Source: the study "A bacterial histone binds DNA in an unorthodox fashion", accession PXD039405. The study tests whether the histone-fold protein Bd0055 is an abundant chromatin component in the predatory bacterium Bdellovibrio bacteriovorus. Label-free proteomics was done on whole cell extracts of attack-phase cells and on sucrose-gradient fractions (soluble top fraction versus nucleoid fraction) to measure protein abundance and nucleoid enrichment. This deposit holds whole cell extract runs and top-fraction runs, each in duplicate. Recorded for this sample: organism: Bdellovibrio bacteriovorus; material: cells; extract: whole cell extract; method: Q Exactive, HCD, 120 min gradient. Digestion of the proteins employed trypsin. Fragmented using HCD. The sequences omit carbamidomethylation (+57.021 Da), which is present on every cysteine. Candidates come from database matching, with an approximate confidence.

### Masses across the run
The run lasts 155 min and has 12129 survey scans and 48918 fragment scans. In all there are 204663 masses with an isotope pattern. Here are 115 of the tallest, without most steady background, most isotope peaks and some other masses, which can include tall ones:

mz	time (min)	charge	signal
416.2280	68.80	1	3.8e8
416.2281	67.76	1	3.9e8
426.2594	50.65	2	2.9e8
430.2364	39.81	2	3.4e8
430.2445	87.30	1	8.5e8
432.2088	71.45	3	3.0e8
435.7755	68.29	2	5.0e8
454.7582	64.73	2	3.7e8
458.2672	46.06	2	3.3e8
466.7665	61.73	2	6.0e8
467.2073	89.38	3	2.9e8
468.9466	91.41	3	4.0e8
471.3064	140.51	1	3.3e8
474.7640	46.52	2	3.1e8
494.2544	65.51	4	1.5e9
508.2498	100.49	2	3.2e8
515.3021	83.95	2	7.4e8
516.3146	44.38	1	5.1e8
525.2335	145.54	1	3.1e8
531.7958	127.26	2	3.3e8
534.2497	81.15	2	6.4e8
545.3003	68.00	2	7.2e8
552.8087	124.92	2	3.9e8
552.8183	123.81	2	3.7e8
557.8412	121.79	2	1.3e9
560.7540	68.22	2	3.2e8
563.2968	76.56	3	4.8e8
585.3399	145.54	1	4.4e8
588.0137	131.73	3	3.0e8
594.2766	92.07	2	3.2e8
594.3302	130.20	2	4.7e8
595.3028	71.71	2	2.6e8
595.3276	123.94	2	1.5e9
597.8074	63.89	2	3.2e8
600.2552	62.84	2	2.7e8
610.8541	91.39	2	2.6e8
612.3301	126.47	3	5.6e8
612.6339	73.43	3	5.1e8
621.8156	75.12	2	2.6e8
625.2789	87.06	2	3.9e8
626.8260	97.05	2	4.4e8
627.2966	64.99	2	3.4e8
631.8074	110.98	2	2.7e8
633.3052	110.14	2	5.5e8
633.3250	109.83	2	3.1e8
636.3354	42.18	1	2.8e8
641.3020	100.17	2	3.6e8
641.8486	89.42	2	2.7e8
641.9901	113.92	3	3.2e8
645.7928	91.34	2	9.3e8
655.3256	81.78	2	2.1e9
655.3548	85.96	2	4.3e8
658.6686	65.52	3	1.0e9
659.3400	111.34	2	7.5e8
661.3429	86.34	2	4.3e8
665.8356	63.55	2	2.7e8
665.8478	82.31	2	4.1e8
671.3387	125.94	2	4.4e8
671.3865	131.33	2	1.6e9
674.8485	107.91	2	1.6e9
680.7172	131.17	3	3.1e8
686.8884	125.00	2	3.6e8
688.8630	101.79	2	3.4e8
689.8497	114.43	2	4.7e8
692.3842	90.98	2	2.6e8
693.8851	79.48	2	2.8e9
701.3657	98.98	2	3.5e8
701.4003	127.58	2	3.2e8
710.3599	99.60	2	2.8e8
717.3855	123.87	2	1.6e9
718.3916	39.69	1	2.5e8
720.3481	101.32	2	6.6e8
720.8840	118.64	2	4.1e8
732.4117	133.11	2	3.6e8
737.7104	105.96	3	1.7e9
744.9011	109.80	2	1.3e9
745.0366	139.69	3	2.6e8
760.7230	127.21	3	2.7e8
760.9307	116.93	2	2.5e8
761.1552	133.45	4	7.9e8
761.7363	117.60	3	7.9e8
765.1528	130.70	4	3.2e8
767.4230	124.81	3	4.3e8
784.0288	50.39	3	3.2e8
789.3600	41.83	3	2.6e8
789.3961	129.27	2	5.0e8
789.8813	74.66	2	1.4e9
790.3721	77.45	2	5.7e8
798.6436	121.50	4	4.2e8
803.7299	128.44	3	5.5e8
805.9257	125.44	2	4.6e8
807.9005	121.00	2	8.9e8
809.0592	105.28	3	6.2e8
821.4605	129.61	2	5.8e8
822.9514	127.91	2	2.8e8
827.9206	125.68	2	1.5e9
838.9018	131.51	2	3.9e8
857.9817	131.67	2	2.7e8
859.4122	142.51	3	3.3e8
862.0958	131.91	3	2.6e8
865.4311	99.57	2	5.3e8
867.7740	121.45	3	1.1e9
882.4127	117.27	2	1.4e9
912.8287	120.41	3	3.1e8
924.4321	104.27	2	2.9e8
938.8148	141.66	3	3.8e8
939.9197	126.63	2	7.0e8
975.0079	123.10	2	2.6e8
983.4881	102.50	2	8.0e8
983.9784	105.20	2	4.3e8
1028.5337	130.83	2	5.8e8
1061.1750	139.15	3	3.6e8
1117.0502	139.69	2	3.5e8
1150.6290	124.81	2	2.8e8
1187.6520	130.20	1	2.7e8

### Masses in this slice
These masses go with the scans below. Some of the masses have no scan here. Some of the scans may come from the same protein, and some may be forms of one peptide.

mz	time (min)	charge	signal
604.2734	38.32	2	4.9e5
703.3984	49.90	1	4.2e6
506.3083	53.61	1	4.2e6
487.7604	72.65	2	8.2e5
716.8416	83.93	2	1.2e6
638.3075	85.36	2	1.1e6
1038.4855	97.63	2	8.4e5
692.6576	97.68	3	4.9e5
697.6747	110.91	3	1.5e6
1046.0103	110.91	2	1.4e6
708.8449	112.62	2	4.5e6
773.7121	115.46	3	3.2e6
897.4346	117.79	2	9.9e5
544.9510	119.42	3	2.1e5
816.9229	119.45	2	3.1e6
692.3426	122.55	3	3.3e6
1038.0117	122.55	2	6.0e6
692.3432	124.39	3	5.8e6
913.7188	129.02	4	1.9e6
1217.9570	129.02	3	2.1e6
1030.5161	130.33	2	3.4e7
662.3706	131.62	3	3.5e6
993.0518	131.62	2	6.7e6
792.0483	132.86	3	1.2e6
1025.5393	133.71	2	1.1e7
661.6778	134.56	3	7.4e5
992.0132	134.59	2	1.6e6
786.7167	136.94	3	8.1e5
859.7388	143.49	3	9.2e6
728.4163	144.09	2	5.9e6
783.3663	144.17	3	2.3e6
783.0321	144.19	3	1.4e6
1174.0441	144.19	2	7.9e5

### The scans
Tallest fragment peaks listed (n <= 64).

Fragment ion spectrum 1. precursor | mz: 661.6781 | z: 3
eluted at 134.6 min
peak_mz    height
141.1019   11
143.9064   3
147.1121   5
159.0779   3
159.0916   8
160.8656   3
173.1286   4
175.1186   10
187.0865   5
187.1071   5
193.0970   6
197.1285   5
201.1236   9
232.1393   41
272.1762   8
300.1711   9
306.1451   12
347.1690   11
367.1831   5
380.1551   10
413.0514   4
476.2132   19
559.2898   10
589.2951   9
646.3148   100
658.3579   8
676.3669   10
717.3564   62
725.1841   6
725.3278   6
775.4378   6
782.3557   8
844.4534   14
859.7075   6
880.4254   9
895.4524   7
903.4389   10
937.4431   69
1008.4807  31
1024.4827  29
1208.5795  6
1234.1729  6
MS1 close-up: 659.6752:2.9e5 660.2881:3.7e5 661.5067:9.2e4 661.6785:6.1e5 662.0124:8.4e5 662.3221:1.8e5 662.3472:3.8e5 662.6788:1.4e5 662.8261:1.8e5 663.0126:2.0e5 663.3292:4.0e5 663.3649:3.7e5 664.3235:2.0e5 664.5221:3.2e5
Assignments: 159.0779 = b2, 173.1286 = internal SL-CO, 175.1186 = y1, 187.1071 = internal VS, 201.1236 = internal SL, 232.1393 = y2, 306.1451 = b3, 347.1690 = y3, 476.2132 = y4, 559.2898 = b6-H2O, 589.2951 = y5, 646.3148 = y6, 658.3579 = b7-H2O, 676.3669 = b7, 717.3564 = y7, 775.4378 = b8, 844.4534 = b9-H2O, 880.4254 = y8, 937.4431 = y9, 1008.4807 = y10, 1208.5795 = y12
Sequences that fit:
* TGFLTGVVSLAGYAGLEDGR: 0.99
From: D-Ala-D-Ala carboxypeptidase 3 (S13) family (dacB, Q6MIC0)

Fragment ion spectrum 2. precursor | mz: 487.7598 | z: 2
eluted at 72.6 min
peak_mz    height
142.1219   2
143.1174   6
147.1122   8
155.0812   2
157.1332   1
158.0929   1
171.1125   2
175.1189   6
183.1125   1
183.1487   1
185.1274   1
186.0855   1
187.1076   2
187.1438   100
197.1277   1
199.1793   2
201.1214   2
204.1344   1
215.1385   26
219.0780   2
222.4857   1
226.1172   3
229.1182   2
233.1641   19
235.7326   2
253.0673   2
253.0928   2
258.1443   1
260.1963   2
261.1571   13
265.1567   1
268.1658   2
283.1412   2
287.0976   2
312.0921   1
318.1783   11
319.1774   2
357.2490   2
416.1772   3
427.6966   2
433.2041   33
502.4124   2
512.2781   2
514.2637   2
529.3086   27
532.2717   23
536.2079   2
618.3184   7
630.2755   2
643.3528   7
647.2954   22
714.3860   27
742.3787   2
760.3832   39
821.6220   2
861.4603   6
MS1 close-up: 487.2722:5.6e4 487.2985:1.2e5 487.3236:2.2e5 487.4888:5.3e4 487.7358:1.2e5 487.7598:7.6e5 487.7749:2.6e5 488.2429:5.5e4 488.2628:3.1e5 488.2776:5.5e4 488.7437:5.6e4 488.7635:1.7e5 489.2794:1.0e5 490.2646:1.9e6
Assignments: 147.1122 = y1, 187.1438 = a2, 197.1277 = b2-H2O, 201.1214 = internal LD-CO, 215.1385 = b2, 229.1182 = internal LD, 261.1571 = y2, 287.0976 = internal N[Deamidated]GN, 318.1783 = y3, 416.1772 = y4-NH3, 433.2041 = y4, 532.2717 = y5, 630.2755 = y6-NH3, 647.2954 = y6, 742.3787 = y7-H2O, 760.3832 = y7
Sequences that fit:
* TLLDVN[Deamidated]GNK: 0.98
From: D-Ala-D-Ala carboxypeptidase 3 (S13) family (dacB, Q6MIC0)

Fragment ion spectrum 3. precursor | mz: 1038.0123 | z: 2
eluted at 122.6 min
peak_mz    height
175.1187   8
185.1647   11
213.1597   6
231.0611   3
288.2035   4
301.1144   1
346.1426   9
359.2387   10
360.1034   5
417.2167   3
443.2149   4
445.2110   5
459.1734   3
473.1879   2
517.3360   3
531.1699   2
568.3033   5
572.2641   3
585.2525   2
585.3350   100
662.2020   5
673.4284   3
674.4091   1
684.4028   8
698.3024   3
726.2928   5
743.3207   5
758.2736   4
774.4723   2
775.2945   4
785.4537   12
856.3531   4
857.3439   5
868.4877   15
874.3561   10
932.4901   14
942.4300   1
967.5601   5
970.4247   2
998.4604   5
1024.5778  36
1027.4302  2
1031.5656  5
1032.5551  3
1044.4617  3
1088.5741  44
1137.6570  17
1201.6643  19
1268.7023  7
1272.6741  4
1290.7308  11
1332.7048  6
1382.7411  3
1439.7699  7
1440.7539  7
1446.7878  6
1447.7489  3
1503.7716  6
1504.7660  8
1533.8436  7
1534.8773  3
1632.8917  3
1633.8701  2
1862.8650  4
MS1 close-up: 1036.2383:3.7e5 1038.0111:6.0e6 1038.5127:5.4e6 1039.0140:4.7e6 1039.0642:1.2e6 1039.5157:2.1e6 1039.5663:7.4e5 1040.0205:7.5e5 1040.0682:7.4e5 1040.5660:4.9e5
Assignments: 175.1187 = y1, 185.1647 = a2, 213.1597 = b2, 231.0611 = internal DD, 288.2035 = y2, 301.1144 = internal EGN, 359.2387 = y3, 360.1034 = internal DDE, 417.2167 = internal LGVM[Oxidation], 443.2149 = b4, 445.2110 = internal M[Oxidation]TVP, 473.1879 = internal IDDE, 568.3033 = y5-NH3, 572.2641 = b5, 585.3350 = y5, 684.4028 = y6, 726.2928 = b7-NH3, 743.3207 = b7, 785.4537 = y7, 856.3531 = b8-H2O, 857.3439 = b8-NH3, 868.4877 = y8-CH4SO, 874.3561 = b8, 932.4901 = y8, 967.5601 = y9-CH4SO, 970.4247 = b9-NH3, 1024.5778 = y10-CH4SO, 1027.4302 = b10-NH3, 1031.5656 = y9, 1044.4617 = b10, 1088.5741 = y10, 1137.6570 = y11-CH4SO, 1201.6643 = y11, 1268.7023 = y12-CH4SO, 1332.7048 = y12, 1382.7411 = y13-CH4SO, 1439.7699 = y14-CH4SO, 1503.7716 = y14, 1504.7660 = y14 13C, 1862.8650 = y17
Sequences that fit:
* VIDDEGNMLGVM[Oxidation]TVPEALR: 0.99
From: Translation initiation factor IF-3 (infC, A0A1Z3N990)

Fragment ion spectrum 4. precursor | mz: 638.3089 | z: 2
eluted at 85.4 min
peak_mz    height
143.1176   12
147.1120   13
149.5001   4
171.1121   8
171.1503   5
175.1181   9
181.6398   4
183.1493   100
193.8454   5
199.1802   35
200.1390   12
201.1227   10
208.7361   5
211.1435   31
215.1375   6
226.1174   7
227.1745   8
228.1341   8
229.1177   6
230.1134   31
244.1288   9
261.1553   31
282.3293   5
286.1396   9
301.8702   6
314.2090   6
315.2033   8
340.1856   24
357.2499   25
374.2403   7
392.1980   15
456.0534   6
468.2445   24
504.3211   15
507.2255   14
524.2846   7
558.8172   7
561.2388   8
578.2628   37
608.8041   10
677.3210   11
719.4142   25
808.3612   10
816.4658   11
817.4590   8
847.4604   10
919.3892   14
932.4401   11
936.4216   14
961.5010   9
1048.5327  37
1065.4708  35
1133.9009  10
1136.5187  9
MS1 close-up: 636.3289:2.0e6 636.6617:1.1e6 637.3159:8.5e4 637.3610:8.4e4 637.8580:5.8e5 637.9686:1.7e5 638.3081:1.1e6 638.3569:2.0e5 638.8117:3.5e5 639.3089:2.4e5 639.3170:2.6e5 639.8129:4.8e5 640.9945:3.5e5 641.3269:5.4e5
Assignments: 143.1176 = internal VA-CO, 147.1120 = y1, 171.1121 = internal VA, 183.1493 = a2, 211.1435 = b2, 244.1288 = y2-NH3, 261.1553 = y2, 286.1396 = internal VAD, 340.1856 = b3, 392.1980 = y3, 468.2445 = b4, 507.2255 = y4, 561.2388 = y5-NH3, 578.2628 = y5, 677.3210 = y6, 808.3612 = y7, 919.3892 = y8-NH3, 936.4216 = y8, 1065.4708 = y9
Sequences that fit:
* PIEQMVADMNK: 0.99
From: D-Ala-D-Ala carboxypeptidase 3 (S13) family (dacB, Q6MIC0)

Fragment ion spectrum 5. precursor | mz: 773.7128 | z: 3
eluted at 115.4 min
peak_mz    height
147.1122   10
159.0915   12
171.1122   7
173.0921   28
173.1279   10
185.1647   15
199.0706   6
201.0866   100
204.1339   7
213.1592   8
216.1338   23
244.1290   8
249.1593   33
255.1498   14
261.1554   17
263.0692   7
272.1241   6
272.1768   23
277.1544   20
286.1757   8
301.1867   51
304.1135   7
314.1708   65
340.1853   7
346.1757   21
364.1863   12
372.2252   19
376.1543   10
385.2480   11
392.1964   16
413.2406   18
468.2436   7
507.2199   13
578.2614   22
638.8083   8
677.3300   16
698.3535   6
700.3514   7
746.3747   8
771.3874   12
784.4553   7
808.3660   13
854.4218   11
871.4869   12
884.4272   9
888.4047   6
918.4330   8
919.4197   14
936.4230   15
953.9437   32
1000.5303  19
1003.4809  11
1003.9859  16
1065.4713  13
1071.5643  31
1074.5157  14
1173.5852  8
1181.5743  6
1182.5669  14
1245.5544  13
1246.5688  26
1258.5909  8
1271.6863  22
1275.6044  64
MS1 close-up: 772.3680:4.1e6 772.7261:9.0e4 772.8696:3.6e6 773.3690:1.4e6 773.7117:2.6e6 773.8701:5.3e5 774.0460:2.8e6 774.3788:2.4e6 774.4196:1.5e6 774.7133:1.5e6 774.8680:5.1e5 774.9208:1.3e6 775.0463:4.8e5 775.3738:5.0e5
Relative to scan 4, this peptide measures about 1043.51 Da heavier. Recurring here: scan 4's y2, y3, y4, y5, y6, y7, y8 and y9.
Assignments: 147.1122 = y1, 171.1122 = internal VA, 173.0921 = a2, 185.1647 = internal LV-CO, 201.0866 = b2, 213.1592 = internal LV, 216.1338 = internal SK, 244.1290 = y2-NH3, 261.1554 = y2, 286.1757 = a3, 304.1135 = internal SES, 314.1708 = b3, 340.1853 = internal PIE, 392.1964 = y3, 413.2406 = b4, 468.2436 = internal PIEQ, 507.2199 = y4, 578.2614 = y5, 677.3300 = y6, 698.3535 = internal PIEQMV, 700.3514 = b7, 808.3660 = y7, 918.4330 = y16²⁺, 936.4230 = y8, 953.9437 = y17²⁺, 1003.4809 = y18²⁺, 1003.9859 = y18²⁺ 13C, 1065.4713 = y9, 1258.5909 = y11-NH3, 1275.6044 = y11
Sequences that fit:
* AELVAESESKPIEQMVADMNK: 0.99
From: D-Ala-D-Ala carboxypeptidase 3 (S13) family (dacB, Q6MIC0)

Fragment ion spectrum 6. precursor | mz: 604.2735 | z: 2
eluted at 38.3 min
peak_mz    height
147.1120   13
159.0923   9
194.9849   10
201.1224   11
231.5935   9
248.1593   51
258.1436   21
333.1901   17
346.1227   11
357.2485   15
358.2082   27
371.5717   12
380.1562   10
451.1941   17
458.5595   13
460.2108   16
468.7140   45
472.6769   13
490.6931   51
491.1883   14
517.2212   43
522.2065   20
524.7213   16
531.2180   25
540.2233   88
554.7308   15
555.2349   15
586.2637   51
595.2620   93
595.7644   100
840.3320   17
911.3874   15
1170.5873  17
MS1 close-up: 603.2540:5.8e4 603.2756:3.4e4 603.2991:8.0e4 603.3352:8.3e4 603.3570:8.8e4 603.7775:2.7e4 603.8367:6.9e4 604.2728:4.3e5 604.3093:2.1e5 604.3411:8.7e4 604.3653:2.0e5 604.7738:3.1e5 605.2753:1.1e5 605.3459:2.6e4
Assignments: -
Sequences that fit: unassigned

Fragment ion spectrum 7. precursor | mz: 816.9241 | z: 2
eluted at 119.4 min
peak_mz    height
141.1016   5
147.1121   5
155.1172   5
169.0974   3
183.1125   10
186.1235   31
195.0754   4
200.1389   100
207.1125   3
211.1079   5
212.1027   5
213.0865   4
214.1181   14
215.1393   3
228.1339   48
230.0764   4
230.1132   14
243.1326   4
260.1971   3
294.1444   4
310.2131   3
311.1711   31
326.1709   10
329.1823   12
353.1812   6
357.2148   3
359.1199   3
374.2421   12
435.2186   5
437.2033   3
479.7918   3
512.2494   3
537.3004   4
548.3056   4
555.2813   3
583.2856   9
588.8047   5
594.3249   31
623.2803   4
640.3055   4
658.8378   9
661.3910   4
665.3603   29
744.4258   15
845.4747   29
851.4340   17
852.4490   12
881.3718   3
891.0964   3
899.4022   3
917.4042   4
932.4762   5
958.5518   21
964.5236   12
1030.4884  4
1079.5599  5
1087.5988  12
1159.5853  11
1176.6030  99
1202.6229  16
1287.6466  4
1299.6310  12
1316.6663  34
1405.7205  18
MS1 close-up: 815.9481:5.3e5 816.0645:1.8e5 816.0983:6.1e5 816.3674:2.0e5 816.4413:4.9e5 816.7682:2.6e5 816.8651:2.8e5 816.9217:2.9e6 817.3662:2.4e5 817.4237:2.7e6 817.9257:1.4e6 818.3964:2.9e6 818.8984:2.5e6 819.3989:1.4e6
Assignments: 147.1121 = y1, 200.1389 = a2, 211.1079 = b2-NH3, 212.1027 = internal TQ-H2O, 213.0865 = internal PD, 215.1393 = internal IT, 228.1339 = b2, 230.1132 = internal TQ, 260.1971 = y2, 311.1711 = b3-H2O, 326.1709 = internal PDL, 329.1823 = b3, 357.2148 = y3-NH3, 374.2421 = y3, 512.2494 = internal PDLW, 537.3004 = y4, 583.2856 = internal PDLWA, 588.8047 = y10²⁺, 594.3249 = y5, 640.3055 = internal PDLWAG, 665.3603 = y6, 851.4340 = y7, 964.5236 = y8, 1079.5599 = y9, 1159.5853 = y10-NH3, 1176.6030 = y10, 1287.6466 = y11-NH3, 1405.7205 = y12
Sequences that fit:
* NITQPDLWAGYNLK: 0.99
From: D-Ala-D-Ala carboxypeptidase 3 (S13) family (dacB, Q6MIC0)

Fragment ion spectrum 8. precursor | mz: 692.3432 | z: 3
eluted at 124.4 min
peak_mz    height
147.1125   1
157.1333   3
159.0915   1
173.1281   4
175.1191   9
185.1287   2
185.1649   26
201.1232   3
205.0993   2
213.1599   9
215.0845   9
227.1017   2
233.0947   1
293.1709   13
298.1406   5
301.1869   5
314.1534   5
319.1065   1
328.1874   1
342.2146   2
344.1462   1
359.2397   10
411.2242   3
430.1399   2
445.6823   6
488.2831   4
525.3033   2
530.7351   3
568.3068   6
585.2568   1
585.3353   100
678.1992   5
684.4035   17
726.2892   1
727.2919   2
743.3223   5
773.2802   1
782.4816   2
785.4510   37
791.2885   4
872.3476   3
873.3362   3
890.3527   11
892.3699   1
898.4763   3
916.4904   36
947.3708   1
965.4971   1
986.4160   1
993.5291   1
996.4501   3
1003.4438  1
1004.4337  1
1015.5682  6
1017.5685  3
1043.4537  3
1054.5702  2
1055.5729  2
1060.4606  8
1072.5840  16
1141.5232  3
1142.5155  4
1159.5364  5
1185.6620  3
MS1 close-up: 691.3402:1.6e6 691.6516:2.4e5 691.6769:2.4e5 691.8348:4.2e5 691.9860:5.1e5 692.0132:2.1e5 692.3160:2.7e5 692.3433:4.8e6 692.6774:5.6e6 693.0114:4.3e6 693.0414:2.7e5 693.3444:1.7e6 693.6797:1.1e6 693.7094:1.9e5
Same neutral mass as scan 3, at another charge, but 2 min later. A modification may sit on another residue here, which would move the fragments between the two sites. Shared peaks include that scan's b2, b7, y1, y3, y5, y6 and y7.
Assignments: 157.1333 = internal AL-CO, 173.1281 = internal TV-CO, 175.1191 = y1, 185.1287 = internal AL, 185.1649 = a2, 201.1232 = internal TV, 205.0993 = internal MT-CO, 213.1599 = b2, 215.0845 = internal MT-H2O, 227.1017 = internal PE, 233.0947 = internal MT, 293.1709 = y5²⁺, 298.1406 = internal PEA, 319.1065 = internal GNM[Oxidation], 328.1874 = b3, 342.2146 = y3-NH3, 344.1462 = internal IDD, 359.2397 = y3, 411.2242 = internal PEAL, 488.2831 = y4, 568.3068 = y5-NH3, 585.3353 = y5, 684.4035 = y6, 726.2892 = b7-NH3, 743.3223 = b7, 785.4510 = y7, 872.3476 = b8-H2O, 873.3362 = b8-NH3, 890.3527 = b8, 898.4763 = y8-H2O, 916.4904 = y8, 986.4160 = b9-NH3, 1003.4438 = b9, 1015.5682 = y9, 1054.5702 = y10-H2O, 1055.5729 = y10-H2O 13C, 1060.4606 = b10, 1072.5840 = y10, 1141.5232 = b11-H2O, 1142.5155 = b11-NH3, 1159.5364 = b11, 1185.6620 = y11
Sequences that fit:
* VIDDEGNM[Oxidation]LGVMTVPEALR: 0.99
From: Translation initiation factor IF-3 (infC, A0A1Z3N990)

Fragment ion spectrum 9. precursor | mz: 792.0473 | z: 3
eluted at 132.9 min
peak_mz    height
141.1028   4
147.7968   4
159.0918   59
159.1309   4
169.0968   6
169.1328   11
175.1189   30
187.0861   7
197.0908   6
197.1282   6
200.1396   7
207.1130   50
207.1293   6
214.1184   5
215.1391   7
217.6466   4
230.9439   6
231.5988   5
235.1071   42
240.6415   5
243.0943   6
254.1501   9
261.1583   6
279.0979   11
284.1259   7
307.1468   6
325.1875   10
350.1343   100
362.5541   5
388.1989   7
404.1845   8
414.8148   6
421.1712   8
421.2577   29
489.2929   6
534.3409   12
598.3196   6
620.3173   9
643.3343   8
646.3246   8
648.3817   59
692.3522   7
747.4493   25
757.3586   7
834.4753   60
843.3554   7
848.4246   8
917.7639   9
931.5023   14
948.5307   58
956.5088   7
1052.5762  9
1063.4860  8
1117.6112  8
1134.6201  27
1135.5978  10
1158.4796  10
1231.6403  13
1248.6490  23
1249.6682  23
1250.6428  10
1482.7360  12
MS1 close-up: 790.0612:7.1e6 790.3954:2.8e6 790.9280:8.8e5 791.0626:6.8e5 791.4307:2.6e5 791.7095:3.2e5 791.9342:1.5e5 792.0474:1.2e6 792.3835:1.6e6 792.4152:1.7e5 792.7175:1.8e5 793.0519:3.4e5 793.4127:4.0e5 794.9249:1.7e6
Assignments: 141.1028 = internal AP-CO, 159.0918 = imm(W), 169.0968 = internal AP, 169.1328 = internal PV-CO, 175.1189 = y1, 197.1282 = internal PV, 207.1130 = a2, 214.1184 = internal VN, 235.1071 = b2, 254.1501 = internal PVG, 261.1583 = internal IF, 279.0979 = internal YD, 284.1259 = internal DAP, 325.1875 = internal APVG, 350.1343 = b3, 421.1712 = b4, 421.2577 = y3, 534.3409 = y4, 648.3817 = y5, 747.4493 = y6, 834.4753 = y7, 931.5023 = y8-NH3, 948.5307 = y8, 1248.6490 = y10, 1482.7360 = y12
Sequences that fit:
* AYDAPVGAM[Oxidation]SFNWNSVNIFVR: 0.99
From: D-Ala-D-Ala carboxypeptidase 3 (S13) family (dacB, Q6MIC0)

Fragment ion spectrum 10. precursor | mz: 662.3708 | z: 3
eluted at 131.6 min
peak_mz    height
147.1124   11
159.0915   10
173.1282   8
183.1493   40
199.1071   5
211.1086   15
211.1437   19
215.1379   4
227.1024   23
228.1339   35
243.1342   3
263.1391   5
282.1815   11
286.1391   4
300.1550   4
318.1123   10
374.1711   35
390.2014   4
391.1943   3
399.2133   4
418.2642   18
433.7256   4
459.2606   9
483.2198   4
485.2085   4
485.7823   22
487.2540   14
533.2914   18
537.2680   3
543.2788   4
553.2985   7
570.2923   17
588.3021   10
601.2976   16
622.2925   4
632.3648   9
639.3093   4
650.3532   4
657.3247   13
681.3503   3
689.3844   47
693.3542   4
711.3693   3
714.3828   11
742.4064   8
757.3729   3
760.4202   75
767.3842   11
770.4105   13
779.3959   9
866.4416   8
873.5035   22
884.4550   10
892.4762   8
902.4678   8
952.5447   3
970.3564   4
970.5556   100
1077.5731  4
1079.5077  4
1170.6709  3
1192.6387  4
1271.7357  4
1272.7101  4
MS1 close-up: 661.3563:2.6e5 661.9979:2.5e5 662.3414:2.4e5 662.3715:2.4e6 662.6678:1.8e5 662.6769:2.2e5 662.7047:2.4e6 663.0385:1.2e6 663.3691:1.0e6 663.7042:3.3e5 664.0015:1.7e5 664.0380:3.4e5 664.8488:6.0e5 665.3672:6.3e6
Assignments: 147.1124 = y1, 183.1493 = internal LP-CO, 199.1071 = internal PE-CO, 211.1086 = b2-NH3, 211.1437 = internal LP, 215.1379 = internal LT, 227.1024 = internal PE, 228.1339 = b2, 282.1815 = internal PIA, 374.1711 = internal PEF, 390.2014 = internal EFL, 418.2642 = y4, 485.7823 = y10²⁺, 487.2540 = internal PEFL, 533.2914 = y5, 553.2985 = internal PIAGVD, 588.3021 = internal PEFLT, 601.2976 = b5, 632.3648 = y6, 689.3844 = y7, 714.3828 = b6, 742.4064 = y8-H2O, 760.4202 = y8, 873.5035 = y9, 884.4550 = b8-H2O, 902.4678 = b8, 952.5447 = y10-H2O, 970.5556 = y10, 1170.6709 = y12
Sequences that fit:
* VQPEFLTSLPIAGVDGTLK: 0.99
From: D-Ala-D-Ala carboxypeptidase 3 (S13) family (dacB, Q6MIC0)

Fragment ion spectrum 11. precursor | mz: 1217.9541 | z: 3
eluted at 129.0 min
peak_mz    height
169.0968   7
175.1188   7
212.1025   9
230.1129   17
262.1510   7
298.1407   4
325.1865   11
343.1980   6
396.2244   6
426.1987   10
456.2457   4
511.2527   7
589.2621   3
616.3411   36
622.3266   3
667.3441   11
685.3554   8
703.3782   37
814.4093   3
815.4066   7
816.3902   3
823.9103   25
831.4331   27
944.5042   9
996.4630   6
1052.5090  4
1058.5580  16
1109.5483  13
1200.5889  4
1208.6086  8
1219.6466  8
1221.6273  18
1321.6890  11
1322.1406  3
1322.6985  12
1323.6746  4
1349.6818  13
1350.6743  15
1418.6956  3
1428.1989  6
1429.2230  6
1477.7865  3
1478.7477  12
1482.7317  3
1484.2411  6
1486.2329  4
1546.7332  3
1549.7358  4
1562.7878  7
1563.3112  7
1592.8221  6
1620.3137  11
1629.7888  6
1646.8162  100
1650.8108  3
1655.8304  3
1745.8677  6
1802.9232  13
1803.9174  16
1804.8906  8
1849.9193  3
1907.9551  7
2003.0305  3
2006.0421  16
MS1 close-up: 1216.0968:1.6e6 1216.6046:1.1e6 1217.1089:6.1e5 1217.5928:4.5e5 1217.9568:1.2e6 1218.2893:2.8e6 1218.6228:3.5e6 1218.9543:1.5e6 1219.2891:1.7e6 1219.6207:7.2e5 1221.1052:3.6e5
Assignments: 169.0968 = internal PA, 175.1188 = y1, 212.1025 = b3-H2O, 230.1129 = b3, 262.1510 = y2, 298.1407 = internal PAE, 325.1865 = b4-H2O, 343.1980 = b4, 396.2244 = b5-H2O, 426.1987 = internal PAEQ, 456.2457 = internal VINE, 511.2527 = b6-H2O, 589.2621 = internal PAEQY, 616.3411 = y6, 667.3441 = b8-H2O, 685.3554 = b8, 703.3782 = y7, 814.4093 = y8-NH3, 815.4066 = y15-NH3²⁺, 823.9103 = y15²⁺, 831.4331 = y8, 944.5042 = y9, 1058.5580 = y10, 1221.6273 = y11, 1349.6818 = y12, 1350.6743 = y12 13C, 1418.6956 = y26-H2O²⁺, 1478.7477 = y13, 1484.2411 = y27²⁺, 1549.7358 = y14, 1629.7888 = y15-NH3, 1646.8162 = y15, 1745.8677 = y16, 1802.9232 = y17, 1803.9174 = y17 13C, 1849.9193 = b18, 2003.0305 = y19, 2006.0421 = b20
Sequences that fit:
* GATLADGVLVINEHMQSLGVPAEQYNLQSPSGLSR: 0.99
From: D-Ala-D-Ala carboxypeptidase 3 (S13) family (dacB, Q6MIC0)

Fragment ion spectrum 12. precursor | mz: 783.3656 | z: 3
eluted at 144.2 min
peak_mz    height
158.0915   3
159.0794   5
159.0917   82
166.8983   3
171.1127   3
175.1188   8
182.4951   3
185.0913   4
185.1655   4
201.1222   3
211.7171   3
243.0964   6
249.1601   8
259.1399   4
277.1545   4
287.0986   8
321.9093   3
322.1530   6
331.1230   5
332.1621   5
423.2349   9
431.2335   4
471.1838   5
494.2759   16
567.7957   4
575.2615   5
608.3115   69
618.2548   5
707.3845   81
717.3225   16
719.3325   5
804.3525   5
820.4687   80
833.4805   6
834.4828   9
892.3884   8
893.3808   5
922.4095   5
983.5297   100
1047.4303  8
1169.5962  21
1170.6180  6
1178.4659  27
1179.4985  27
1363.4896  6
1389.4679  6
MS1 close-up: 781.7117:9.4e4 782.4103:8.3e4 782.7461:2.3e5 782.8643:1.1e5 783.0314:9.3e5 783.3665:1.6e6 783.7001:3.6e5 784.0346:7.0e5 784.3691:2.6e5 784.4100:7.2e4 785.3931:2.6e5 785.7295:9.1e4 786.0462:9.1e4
Assignments: 158.0915 = y1-NH3, 159.0917 = imm(W), 175.1188 = y1, 185.0913 = internal PS, 249.1601 = internal YL-CO, 259.1399 = y2-NH3, 277.1545 = internal YL, 287.0986 = b4, 331.1230 = internal SEN, 332.1621 = internal PSF, 423.2349 = y3, 471.1838 = b6, 494.2759 = y4, 608.3115 = y5, 618.2548 = b7, 707.3845 = y6, 717.3225 = b8, 804.3525 = b9, 820.4687 = y7, 983.5297 = y8, 1047.4303 = b11
Sequences that fit:
* GGGDPSFVSENMWYLVNAFTR at M+1: 0.99
From: D-Ala-D-Ala carboxypeptidase 3 (S13) family (dacB, Q6MIC0)

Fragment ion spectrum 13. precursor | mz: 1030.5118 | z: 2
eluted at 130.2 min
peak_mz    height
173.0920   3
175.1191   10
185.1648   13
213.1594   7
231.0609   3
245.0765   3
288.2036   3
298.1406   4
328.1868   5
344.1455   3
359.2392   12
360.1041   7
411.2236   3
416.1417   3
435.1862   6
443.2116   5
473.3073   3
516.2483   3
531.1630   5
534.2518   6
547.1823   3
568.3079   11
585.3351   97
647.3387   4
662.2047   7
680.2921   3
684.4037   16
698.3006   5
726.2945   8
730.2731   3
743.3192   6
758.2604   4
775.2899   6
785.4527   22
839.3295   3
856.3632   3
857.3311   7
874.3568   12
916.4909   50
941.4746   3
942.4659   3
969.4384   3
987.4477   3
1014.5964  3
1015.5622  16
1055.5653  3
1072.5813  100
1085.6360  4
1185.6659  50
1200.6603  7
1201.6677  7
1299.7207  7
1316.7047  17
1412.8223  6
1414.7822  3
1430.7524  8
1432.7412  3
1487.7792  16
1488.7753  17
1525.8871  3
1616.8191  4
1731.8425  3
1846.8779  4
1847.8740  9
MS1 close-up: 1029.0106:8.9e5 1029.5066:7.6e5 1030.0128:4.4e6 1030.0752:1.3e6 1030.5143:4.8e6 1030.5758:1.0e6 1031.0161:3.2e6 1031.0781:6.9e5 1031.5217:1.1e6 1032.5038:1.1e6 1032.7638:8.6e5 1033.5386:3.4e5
Assignments: 175.1191 = y1, 185.1648 = a2, 213.1594 = b2, 231.0609 = internal DD, 245.0765 = internal DE, 288.2036 = y2, 298.1406 = internal PEA, 328.1868 = b3, 344.1455 = internal IDD, 359.2392 = y3, 360.1041 = internal DDE, 411.2236 = internal PEAL, 416.1417 = internal DEGN, 443.2116 = b4, 568.3079 = y5-NH3, 585.3351 = y5, 684.4037 = y6, 726.2945 = b7-NH3, 743.3192 = b7, 785.4527 = y7, 857.3311 = b8-NH3, 874.3568 = b8, 916.4909 = y8, 969.4384 = b9-H2O, 987.4477 = b9, 1015.5622 = y9, 1055.5653 = y10-NH3, 1072.5813 = y10, 1185.6659 = y11, 1316.7047 = y12, 1430.7524 = y13, 1487.7792 = y14, 1488.7753 = y14 13C, 1616.8191 = y15, 1731.8425 = y16, 1846.8779 = y17, 1847.8740 = y17 13C
Sequences that fit:
* VIDDEGNMLGVMTVPEALR at M+1: 0.99
From: Translation initiation factor IF-3 (infC, A0A1Z3N990)

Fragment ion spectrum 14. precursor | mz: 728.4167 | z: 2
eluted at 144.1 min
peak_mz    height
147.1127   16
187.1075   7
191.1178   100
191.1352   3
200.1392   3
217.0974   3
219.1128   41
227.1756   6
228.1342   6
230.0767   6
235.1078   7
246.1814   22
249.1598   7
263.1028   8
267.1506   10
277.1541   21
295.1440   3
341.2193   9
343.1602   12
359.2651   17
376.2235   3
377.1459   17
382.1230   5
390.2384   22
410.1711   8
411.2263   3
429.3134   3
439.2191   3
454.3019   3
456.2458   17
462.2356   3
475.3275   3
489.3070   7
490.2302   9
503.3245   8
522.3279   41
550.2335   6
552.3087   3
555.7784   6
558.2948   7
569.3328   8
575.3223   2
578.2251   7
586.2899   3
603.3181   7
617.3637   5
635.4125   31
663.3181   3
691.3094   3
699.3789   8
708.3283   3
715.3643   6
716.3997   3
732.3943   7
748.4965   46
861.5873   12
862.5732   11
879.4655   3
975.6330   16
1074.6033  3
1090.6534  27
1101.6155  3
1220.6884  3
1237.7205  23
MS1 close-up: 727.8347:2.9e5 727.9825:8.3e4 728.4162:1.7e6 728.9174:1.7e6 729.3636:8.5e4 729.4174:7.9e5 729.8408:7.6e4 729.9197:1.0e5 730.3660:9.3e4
Assignments: 147.1127 = y1, 191.1178 = a2, 200.1392 = internal NL-CO, 219.1128 = b2, 227.1756 = internal LL, 228.1342 = internal NL, 230.0767 = internal DN, 235.1078 = internal FD-CO, 246.1814 = y2, 249.1598 = internal IY-CO, 263.1028 = internal FD, 267.1506 = internal FF-CO, 277.1541 = internal IY, 295.1440 = internal FF, 341.2193 = internal NLL, 343.1602 = internal DNL, 359.2651 = y3, 376.2235 = internal YLV, 377.1459 = internal FDN, 390.2384 = internal LIY, 410.1711 = internal FFD, 454.3019 = internal NLLI, 456.2458 = internal DNLL, 489.3070 = internal IYLV, 490.2302 = internal FDNL, 503.3245 = internal LLIY, 522.3279 = y4, 578.2251 = b5-NH3, 635.4125 = y5, 691.3094 = b6-NH3, 708.3283 = b6, 748.4965 = y6, 861.5873 = y7, 1090.6534 = y9, 1220.6884 = y10-NH3, 1237.7205 = y10
Sequences that fit:
* AFFDNLLIYLVK: 0.99
From: D-Ala-D-Ala carboxypeptidase 3 (S13) family (dacB, Q6MIC0)

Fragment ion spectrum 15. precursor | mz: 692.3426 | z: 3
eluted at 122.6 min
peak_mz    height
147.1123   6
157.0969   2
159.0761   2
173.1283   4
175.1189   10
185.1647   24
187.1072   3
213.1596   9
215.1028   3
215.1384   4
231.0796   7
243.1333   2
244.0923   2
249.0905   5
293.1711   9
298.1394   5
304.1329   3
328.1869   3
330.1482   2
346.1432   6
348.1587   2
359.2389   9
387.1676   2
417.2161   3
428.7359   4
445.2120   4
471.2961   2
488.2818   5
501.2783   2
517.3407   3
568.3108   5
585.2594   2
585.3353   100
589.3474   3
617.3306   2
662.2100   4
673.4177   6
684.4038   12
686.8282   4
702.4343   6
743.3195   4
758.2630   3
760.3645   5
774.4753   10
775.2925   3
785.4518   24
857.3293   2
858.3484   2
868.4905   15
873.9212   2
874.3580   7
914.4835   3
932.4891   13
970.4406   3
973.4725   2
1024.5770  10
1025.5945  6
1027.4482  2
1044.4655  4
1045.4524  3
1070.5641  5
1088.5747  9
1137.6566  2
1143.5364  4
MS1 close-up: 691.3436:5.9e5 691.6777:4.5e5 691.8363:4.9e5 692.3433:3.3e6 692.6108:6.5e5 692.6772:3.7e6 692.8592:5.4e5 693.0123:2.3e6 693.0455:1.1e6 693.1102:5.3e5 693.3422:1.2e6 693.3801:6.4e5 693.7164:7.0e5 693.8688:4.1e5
Same precursor as scan 8, but 2 min earlier. A modification may sit on another residue here, which would move the fragments between the two sites. Shared peaks include that scan's b7, y1, y3, y4, y5, y5²⁺, y6 and y7.
Assignments: 157.0969 = internal GV, 175.1189 = y1, 185.1647 = a2, 213.1596 = b2, 231.0796 = internal M[Oxidation]T-H2O, 249.0905 = internal M[Oxidation]T, 293.1711 = y5²⁺, 298.1394 = internal PEA, 304.1329 = internal GVM[Oxidation], 328.1869 = b3, 330.1482 = internal VM[Oxidation]T-H2O, 348.1587 = internal VM[Oxidation]T, 359.2389 = y3, 417.2161 = internal LGVM[Oxidation], 445.2120 = internal M[Oxidation]TVP, 488.2818 = y4, 568.3108 = y5-NH3, 585.3353 = y5, 684.4038 = y6, 743.3195 = b7, 785.4518 = y7, 857.3293 = b8-NH3, 868.4905 = y8-CH4SO, 874.3580 = b8, 914.4835 = y8-H2O, 932.4891 = y8, 1024.5770 = y10-CH4SO, 1027.4482 = b10-NH3, 1044.4655 = b10, 1070.5641 = y10-H2O, 1088.5747 = y10, 1137.6566 = y11-CH4SO, 1143.5364 = b11
Sequences that fit:
* VIDDEGNMLGVM[Oxidation]TVPEALR: 0.99
From: Translation initiation factor IF-3 (infC, A0A1Z3N990)

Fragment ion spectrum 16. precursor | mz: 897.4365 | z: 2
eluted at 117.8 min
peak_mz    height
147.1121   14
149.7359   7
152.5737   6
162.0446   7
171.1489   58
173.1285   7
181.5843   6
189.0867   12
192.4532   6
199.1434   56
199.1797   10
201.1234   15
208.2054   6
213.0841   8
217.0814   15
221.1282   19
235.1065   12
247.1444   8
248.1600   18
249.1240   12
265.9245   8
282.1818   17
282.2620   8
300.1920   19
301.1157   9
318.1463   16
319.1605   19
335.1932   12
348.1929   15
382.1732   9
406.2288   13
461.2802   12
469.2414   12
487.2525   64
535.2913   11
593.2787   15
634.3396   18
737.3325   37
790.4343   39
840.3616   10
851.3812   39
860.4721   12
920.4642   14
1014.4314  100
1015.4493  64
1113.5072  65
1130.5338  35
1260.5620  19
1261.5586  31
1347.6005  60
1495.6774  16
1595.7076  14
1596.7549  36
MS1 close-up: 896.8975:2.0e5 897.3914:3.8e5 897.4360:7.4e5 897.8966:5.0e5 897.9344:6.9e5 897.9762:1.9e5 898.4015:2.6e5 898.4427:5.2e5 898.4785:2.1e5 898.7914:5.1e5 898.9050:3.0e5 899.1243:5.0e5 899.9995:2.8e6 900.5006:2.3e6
Assignments: 147.1121 = y1, 171.1489 = a2, 173.1285 = internal VT-CO, 189.0867 = internal ST, 199.1434 = b2, 201.1234 = internal VT, 217.0814 = internal TD, 221.1282 = internal TF-CO, 235.1065 = internal FS, 247.1444 = internal FV, 248.1600 = y2, 249.1240 = internal TF, 282.1818 = b3-H2O, 300.1920 = b3, 348.1929 = internal VTF, 382.1732 = internal FSF, 593.2787 = y5, 737.3325 = y7, 851.3812 = y8, 1014.4314 = y9, 1113.5072 = y10, 1260.5620 = y11, 1347.6005 = y12, 1595.7076 = y14
Sequences that fit:
* VVTFSFVYNGSTDETK: 0.99
From: D-Ala-D-Ala carboxypeptidase 3 (S13) family (dacB, Q6MIC0)

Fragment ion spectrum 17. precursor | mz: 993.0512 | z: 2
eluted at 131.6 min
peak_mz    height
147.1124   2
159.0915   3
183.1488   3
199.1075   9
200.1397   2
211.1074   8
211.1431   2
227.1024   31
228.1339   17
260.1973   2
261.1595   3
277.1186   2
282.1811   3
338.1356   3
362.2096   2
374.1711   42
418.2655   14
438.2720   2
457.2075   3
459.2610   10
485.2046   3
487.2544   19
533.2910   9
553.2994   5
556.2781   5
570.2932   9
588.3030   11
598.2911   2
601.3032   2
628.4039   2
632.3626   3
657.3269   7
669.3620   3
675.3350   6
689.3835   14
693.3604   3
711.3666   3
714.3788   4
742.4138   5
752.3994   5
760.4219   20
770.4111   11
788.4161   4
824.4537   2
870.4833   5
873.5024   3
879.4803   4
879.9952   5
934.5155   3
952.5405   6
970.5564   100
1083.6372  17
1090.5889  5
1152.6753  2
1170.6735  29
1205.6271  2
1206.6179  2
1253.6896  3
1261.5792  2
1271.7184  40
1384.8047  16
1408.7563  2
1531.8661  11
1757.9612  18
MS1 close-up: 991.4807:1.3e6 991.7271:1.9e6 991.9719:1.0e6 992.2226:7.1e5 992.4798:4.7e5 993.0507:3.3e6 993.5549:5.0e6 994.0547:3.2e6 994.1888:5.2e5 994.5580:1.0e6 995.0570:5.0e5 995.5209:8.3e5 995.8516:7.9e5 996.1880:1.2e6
The same neutral mass as scan 10, at another charge and at about the same time. The peaks in common include scan 10's y4, y5, y6, y7, y8, y9, y10 and y12.
Assignments: 147.1124 = y1, 183.1488 = internal LP-CO, 199.1075 = internal PE-CO, 200.1397 = a2, 211.1074 = b2-NH3, 211.1431 = internal LP, 227.1024 = internal PE, 228.1339 = b2, 260.1973 = y2, 261.1595 = internal FL, 277.1186 = internal EF, 282.1811 = internal PIA, 362.2096 = internal FLT, 374.1711 = internal PEF, 418.2655 = y4, 438.2720 = internal PIAGV, 487.2544 = internal PEFL, 533.2910 = y5, 553.2994 = internal PIAGVD, 588.3030 = internal PEFLT, 601.3032 = b5, 632.3626 = y6, 675.3350 = internal PEFLTS, 689.3835 = y7, 714.3788 = b6, 742.4138 = y8-H2O, 760.4219 = y8, 870.4833 = y17-H2O²⁺, 873.5024 = y9, 879.4803 = y17²⁺, 934.5155 = y18-H2O²⁺, 952.5405 = y10-H2O, 970.5564 = y10, 1083.6372 = y11, 1152.6753 = y12-H2O, 1170.6735 = y12, 1271.7184 = y13, 1384.8047 = y14, 1531.8661 = y15, 1757.9612 = y17
Sequences that fit:
* VQPEFLTSLPIAGVDGTLK: 0.99
From: D-Ala-D-Ala carboxypeptidase 3 (S13) family (dacB, Q6MIC0)

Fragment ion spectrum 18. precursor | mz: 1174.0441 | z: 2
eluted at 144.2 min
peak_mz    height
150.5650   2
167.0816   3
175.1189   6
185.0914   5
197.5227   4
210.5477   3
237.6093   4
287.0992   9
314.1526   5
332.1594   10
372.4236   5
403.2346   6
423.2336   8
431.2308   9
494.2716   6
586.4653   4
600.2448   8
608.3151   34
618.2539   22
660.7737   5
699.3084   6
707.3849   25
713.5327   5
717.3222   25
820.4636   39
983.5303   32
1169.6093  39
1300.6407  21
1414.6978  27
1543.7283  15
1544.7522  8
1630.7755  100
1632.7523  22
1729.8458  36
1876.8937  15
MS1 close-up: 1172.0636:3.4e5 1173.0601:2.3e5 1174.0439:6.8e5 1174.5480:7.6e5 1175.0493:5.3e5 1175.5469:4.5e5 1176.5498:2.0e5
Assignments: 167.0816 = internal PS-H2O, 175.1189 = y1, 185.0914 = internal PS, 287.0992 = b4, 314.1526 = internal PSF-H2O, 332.1594 = internal PSF, 423.2336 = y3, 431.2308 = internal PSFV, 494.2716 = y4, 600.2448 = b7-H2O, 608.3151 = y5, 618.2539 = b7, 699.3084 = b8-H2O, 707.3849 = y6, 717.3222 = b8, 820.4636 = y7, 983.5303 = y8, 1169.6093 = y9, 1300.6407 = y10, 1414.6978 = y11, 1543.7283 = y12, 1630.7755 = y13, 1729.8458 = y14, 1876.8937 = y15
Sequences that fit:
* GGGDPSFVSENMWYLVNAFTR: 0.99
From: D-Ala-D-Ala carboxypeptidase 3 (S13) family (dacB, Q6MIC0)

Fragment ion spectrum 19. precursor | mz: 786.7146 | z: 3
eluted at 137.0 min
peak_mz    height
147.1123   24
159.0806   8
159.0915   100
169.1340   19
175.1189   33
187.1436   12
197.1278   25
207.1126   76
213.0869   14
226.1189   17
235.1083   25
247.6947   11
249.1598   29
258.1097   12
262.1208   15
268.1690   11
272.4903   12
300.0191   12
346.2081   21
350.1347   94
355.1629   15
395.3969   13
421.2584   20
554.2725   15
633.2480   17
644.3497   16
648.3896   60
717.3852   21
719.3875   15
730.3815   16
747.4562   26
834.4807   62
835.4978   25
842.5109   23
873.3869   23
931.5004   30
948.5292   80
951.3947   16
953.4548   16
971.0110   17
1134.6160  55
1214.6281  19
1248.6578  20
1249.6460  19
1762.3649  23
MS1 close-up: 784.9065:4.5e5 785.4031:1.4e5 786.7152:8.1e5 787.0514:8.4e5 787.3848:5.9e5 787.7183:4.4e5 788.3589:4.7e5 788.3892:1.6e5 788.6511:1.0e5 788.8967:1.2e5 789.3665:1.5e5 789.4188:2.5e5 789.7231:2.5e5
Relative to scan 9, the neutral mass is about 16.00 Da lighter. Shared peaks include scan 9's b3, y1, y3, y5, y6, y7, y8 and y10.
Assignments: 159.0915 = imm(W), 169.1340 = internal PV-CO, 175.1189 = y1, 197.1278 = internal PV, 207.1126 = a2, 235.1083 = b2, 262.1208 = internal FN, 268.1690 = internal APV, 350.1347 = b3, 421.2584 = y3, 648.3896 = y5, 747.4562 = y6, 834.4807 = y7, 931.5004 = y8-NH3, 948.5292 = y8, 1134.6160 = y9, 1248.6578 = y10
Sequences that fit:
* AYDAPVGAMSFNWNSVNIFVR: 0.99
From: D-Ala-D-Ala carboxypeptidase 3 (S13) family (dacB, Q6MIC0)

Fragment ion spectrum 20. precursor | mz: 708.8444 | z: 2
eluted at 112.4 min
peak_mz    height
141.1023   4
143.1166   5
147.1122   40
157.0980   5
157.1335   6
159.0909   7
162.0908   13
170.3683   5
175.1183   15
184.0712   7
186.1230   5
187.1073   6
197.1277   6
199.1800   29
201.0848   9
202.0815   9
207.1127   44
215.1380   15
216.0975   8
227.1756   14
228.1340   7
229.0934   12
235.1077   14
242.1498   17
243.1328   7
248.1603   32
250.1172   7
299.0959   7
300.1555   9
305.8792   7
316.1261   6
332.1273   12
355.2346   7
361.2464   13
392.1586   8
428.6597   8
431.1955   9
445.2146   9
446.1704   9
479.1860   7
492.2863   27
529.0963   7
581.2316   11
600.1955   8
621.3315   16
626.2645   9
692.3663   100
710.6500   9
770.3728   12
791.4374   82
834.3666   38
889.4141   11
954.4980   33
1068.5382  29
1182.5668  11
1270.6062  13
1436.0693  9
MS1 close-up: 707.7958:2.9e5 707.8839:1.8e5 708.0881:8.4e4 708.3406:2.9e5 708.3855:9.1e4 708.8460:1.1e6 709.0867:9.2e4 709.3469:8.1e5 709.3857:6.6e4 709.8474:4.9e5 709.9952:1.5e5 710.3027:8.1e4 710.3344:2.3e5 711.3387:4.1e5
Assignments: 147.1122 = y1, 184.0712 = internal SN-H2O, 197.1277 = internal LT-H2O, 202.0815 = internal SN, 207.1127 = a2, 215.1380 = internal LT, 229.0934 = internal NN, 235.1077 = b2, 248.1603 = y2, 300.1555 = internal VAE, 316.1261 = internal SNN, 332.1273 = b3-NH3, 361.2464 = y3, 392.1586 = internal NNY, 431.1955 = internal VAEM, 445.2146 = internal AEML, 446.1704 = b4-NH3, 479.1860 = internal SNNY, 492.2863 = y4, 621.3315 = y5, 626.2645 = b5, 692.3663 = y6, 791.4374 = y7, 954.4980 = y8, 1068.5382 = y9, 1182.5668 = y10
Sequences that fit:
* FSNNYVAEMLTK: 0.99
From: D-Ala-D-Ala carboxypeptidase 3 (S13) family (dacB, Q6MIC0)

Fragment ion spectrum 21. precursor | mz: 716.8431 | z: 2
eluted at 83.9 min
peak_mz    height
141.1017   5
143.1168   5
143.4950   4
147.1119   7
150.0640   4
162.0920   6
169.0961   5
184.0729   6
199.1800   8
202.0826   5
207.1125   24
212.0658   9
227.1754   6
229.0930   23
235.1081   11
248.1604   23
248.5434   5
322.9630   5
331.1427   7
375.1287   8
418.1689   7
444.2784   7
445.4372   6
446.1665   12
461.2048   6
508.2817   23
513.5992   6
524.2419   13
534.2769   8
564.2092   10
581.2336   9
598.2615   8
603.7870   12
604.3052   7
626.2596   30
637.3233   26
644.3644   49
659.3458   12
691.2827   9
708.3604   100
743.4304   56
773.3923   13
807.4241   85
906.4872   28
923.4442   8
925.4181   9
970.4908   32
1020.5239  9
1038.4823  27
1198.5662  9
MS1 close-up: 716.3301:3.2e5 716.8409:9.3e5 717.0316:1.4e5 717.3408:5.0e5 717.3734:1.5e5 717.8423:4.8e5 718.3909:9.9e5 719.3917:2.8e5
Relative to scan 20, this peptide measures about 16.00 Da heavier. Shared peaks include that scan's b2, b5, y1 and y2. Moved by the same mass: scan 20's y4 to 508.2817, y5 to 637.3233, y6 to 708.3604, y7 to 807.4241, y8 to 970.4908.
Assignments: 147.1119 = y1, 184.0729 = internal SN-H2O, 202.0826 = internal SN, 207.1125 = a2, 229.0930 = internal NN, 235.1081 = b2, 248.1604 = y2, 331.1427 = b3-H2O, 446.1665 = b4-NH3, 461.2048 = internal AEM[Oxidation]L, 508.2817 = y4, 598.2615 = a5, 626.2596 = b5, 637.3233 = y5, 644.3644 = y6-CH4SO, 708.3604 = y6, 743.4304 = y7-CH4SO, 807.4241 = y7, 925.4181 = b8, 970.4908 = y8, 1198.5662 = y10
Sequences that fit:
* FSNNYVAEM[Oxidation]LTK: 0.99
From: D-Ala-D-Ala carboxypeptidase 3 (S13) family (dacB, Q6MIC0)

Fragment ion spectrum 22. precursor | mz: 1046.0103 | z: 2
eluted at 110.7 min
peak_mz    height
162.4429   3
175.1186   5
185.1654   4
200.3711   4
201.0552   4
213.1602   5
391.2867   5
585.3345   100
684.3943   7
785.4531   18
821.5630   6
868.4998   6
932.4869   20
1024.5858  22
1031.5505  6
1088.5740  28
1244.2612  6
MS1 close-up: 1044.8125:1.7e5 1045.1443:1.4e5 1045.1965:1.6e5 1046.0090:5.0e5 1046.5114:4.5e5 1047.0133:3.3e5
Relative to scan 3, this peptide measures about 16.00 Da heavier. Shared peaks include scan 3's b2, y1, y5, y6, y7, y8, y9 and y10.
Assignments: 175.1186 = y1, 185.1654 = a2, 213.1602 = b2, 585.3345 = y5, 684.3943 = y6, 785.4531 = y7, 932.4869 = y8, 1031.5505 = y9, 1088.5740 = y10
Sequences that fit:
* VIDDEGNM[Oxidation]LGVM[Oxidation]TVPEALR: 0.90
From: Translation initiation factor IF-3 (infC, A0A1Z3N990)

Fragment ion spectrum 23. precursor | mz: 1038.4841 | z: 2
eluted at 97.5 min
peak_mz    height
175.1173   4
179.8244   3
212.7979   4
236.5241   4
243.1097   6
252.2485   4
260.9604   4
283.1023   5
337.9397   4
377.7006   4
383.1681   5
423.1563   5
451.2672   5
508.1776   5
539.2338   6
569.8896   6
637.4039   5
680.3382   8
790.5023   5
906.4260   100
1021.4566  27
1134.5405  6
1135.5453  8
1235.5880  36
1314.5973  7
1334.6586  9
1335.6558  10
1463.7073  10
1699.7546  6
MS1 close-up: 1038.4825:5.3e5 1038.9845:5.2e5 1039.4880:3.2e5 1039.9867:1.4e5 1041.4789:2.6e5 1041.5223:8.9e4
Assignments: 175.1173 = y1, 243.1097 = b3, 451.2672 = y3, 680.3382 = y5, 906.4260 = y7, 1021.4566 = y8, 1134.5405 = y9, 1135.5453 = y9 13C, 1235.5880 = y10, 1334.6586 = y11, 1335.6558 = y11 13C, 1463.7073 = y12
Sequences that fit:
* ANGAGNGAEVTIDPENDYIR: 0.99
From: D-Ala-D-Ala carboxypeptidase 3 (S13) family (dacB, Q6MIC0)

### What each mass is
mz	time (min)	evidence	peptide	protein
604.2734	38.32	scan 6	unknown	-
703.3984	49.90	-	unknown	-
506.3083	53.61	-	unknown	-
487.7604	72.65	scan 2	TLLDVN[Deamidated]GNK	dacB
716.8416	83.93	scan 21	FSNNYVAEM[Oxidation]LTK	dacB
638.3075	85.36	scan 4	PIEQMVADMNK	dacB
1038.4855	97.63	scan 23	ANGAGNGAEVTIDPENDYIR	dacB
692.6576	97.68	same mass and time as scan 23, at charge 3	ANGAGNGAEVTIDPENDYIR	dacB
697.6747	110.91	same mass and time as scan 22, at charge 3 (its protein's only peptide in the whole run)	VIDDEGNM[Oxidation]LGVM[Oxidation]TVPEALR	infC (rests on one peptide)
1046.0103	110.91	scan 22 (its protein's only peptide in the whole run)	VIDDEGNM[Oxidation]LGVM[Oxidation]TVPEALR	infC (rests on one peptide)
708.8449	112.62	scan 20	FSNNYVAEMLTK	dacB
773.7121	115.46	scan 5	AELVAESESKPIEQMVADMNK	dacB
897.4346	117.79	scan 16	VVTFSFVYNGSTDETK	dacB
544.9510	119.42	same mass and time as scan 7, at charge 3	NITQPDLWAGYNLK	dacB
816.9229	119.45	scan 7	NITQPDLWAGYNLK	dacB
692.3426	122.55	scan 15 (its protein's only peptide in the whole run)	VIDDEGNMLGVM[Oxidation]TVPEALR	infC (rests on one peptide)
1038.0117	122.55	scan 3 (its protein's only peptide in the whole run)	VIDDEGNMLGVM[Oxidation]TVPEALR	infC (rests on one peptide)
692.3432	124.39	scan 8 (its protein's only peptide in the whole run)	VIDDEGNM[Oxidation]LGVMTVPEALR	infC (rests on one peptide)
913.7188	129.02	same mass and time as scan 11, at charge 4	GATLADGVLVINEHMQSLGVPAEQYNLQSPSGLSR	dacB
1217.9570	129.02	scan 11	GATLADGVLVINEHMQSLGVPAEQYNLQSPSGLSR	dacB
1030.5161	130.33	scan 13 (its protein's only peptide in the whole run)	VIDDEGNMLGVMTVPEALR at M+1	infC (rests on one peptide)
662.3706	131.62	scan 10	VQPEFLTSLPIAGVDGTLK	dacB
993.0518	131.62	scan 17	VQPEFLTSLPIAGVDGTLK	dacB
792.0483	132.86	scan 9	AYDAPVGAM[Oxidation]SFNWNSVNIFVR	dacB
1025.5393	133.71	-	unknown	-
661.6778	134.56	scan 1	TGFLTGVVSLAGYAGLEDGR	dacB
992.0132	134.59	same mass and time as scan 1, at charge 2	TGFLTGVVSLAGYAGLEDGR	dacB
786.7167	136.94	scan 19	AYDAPVGAMSFNWNSVNIFVR	dacB
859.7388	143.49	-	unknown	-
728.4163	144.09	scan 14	AFFDNLLIYLVK	dacB
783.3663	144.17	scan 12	GGGDPSFVSENMWYLVNAFTR at M+1	dacB
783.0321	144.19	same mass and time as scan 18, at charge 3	GGGDPSFVSENMWYLVNAFTR	dacB
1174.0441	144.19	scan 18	GGGDPSFVSENMWYLVNAFTR	dacB

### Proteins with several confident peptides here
- Scans 1, 2, 4, 5, 7, 9, 10, 11, 12, 14, 16, 17, 18, 19, 20, 21 and 23: 13 peptides of D-Ala-D-Ala carboxypeptidase 3 (S13) family (dacB, Q6MIC0). These scans cover residues 20-28, 77-97, 131-171, 219-232, 255-287, 297-331, 353-371, 387-422 and 425-436 of its 436 residues.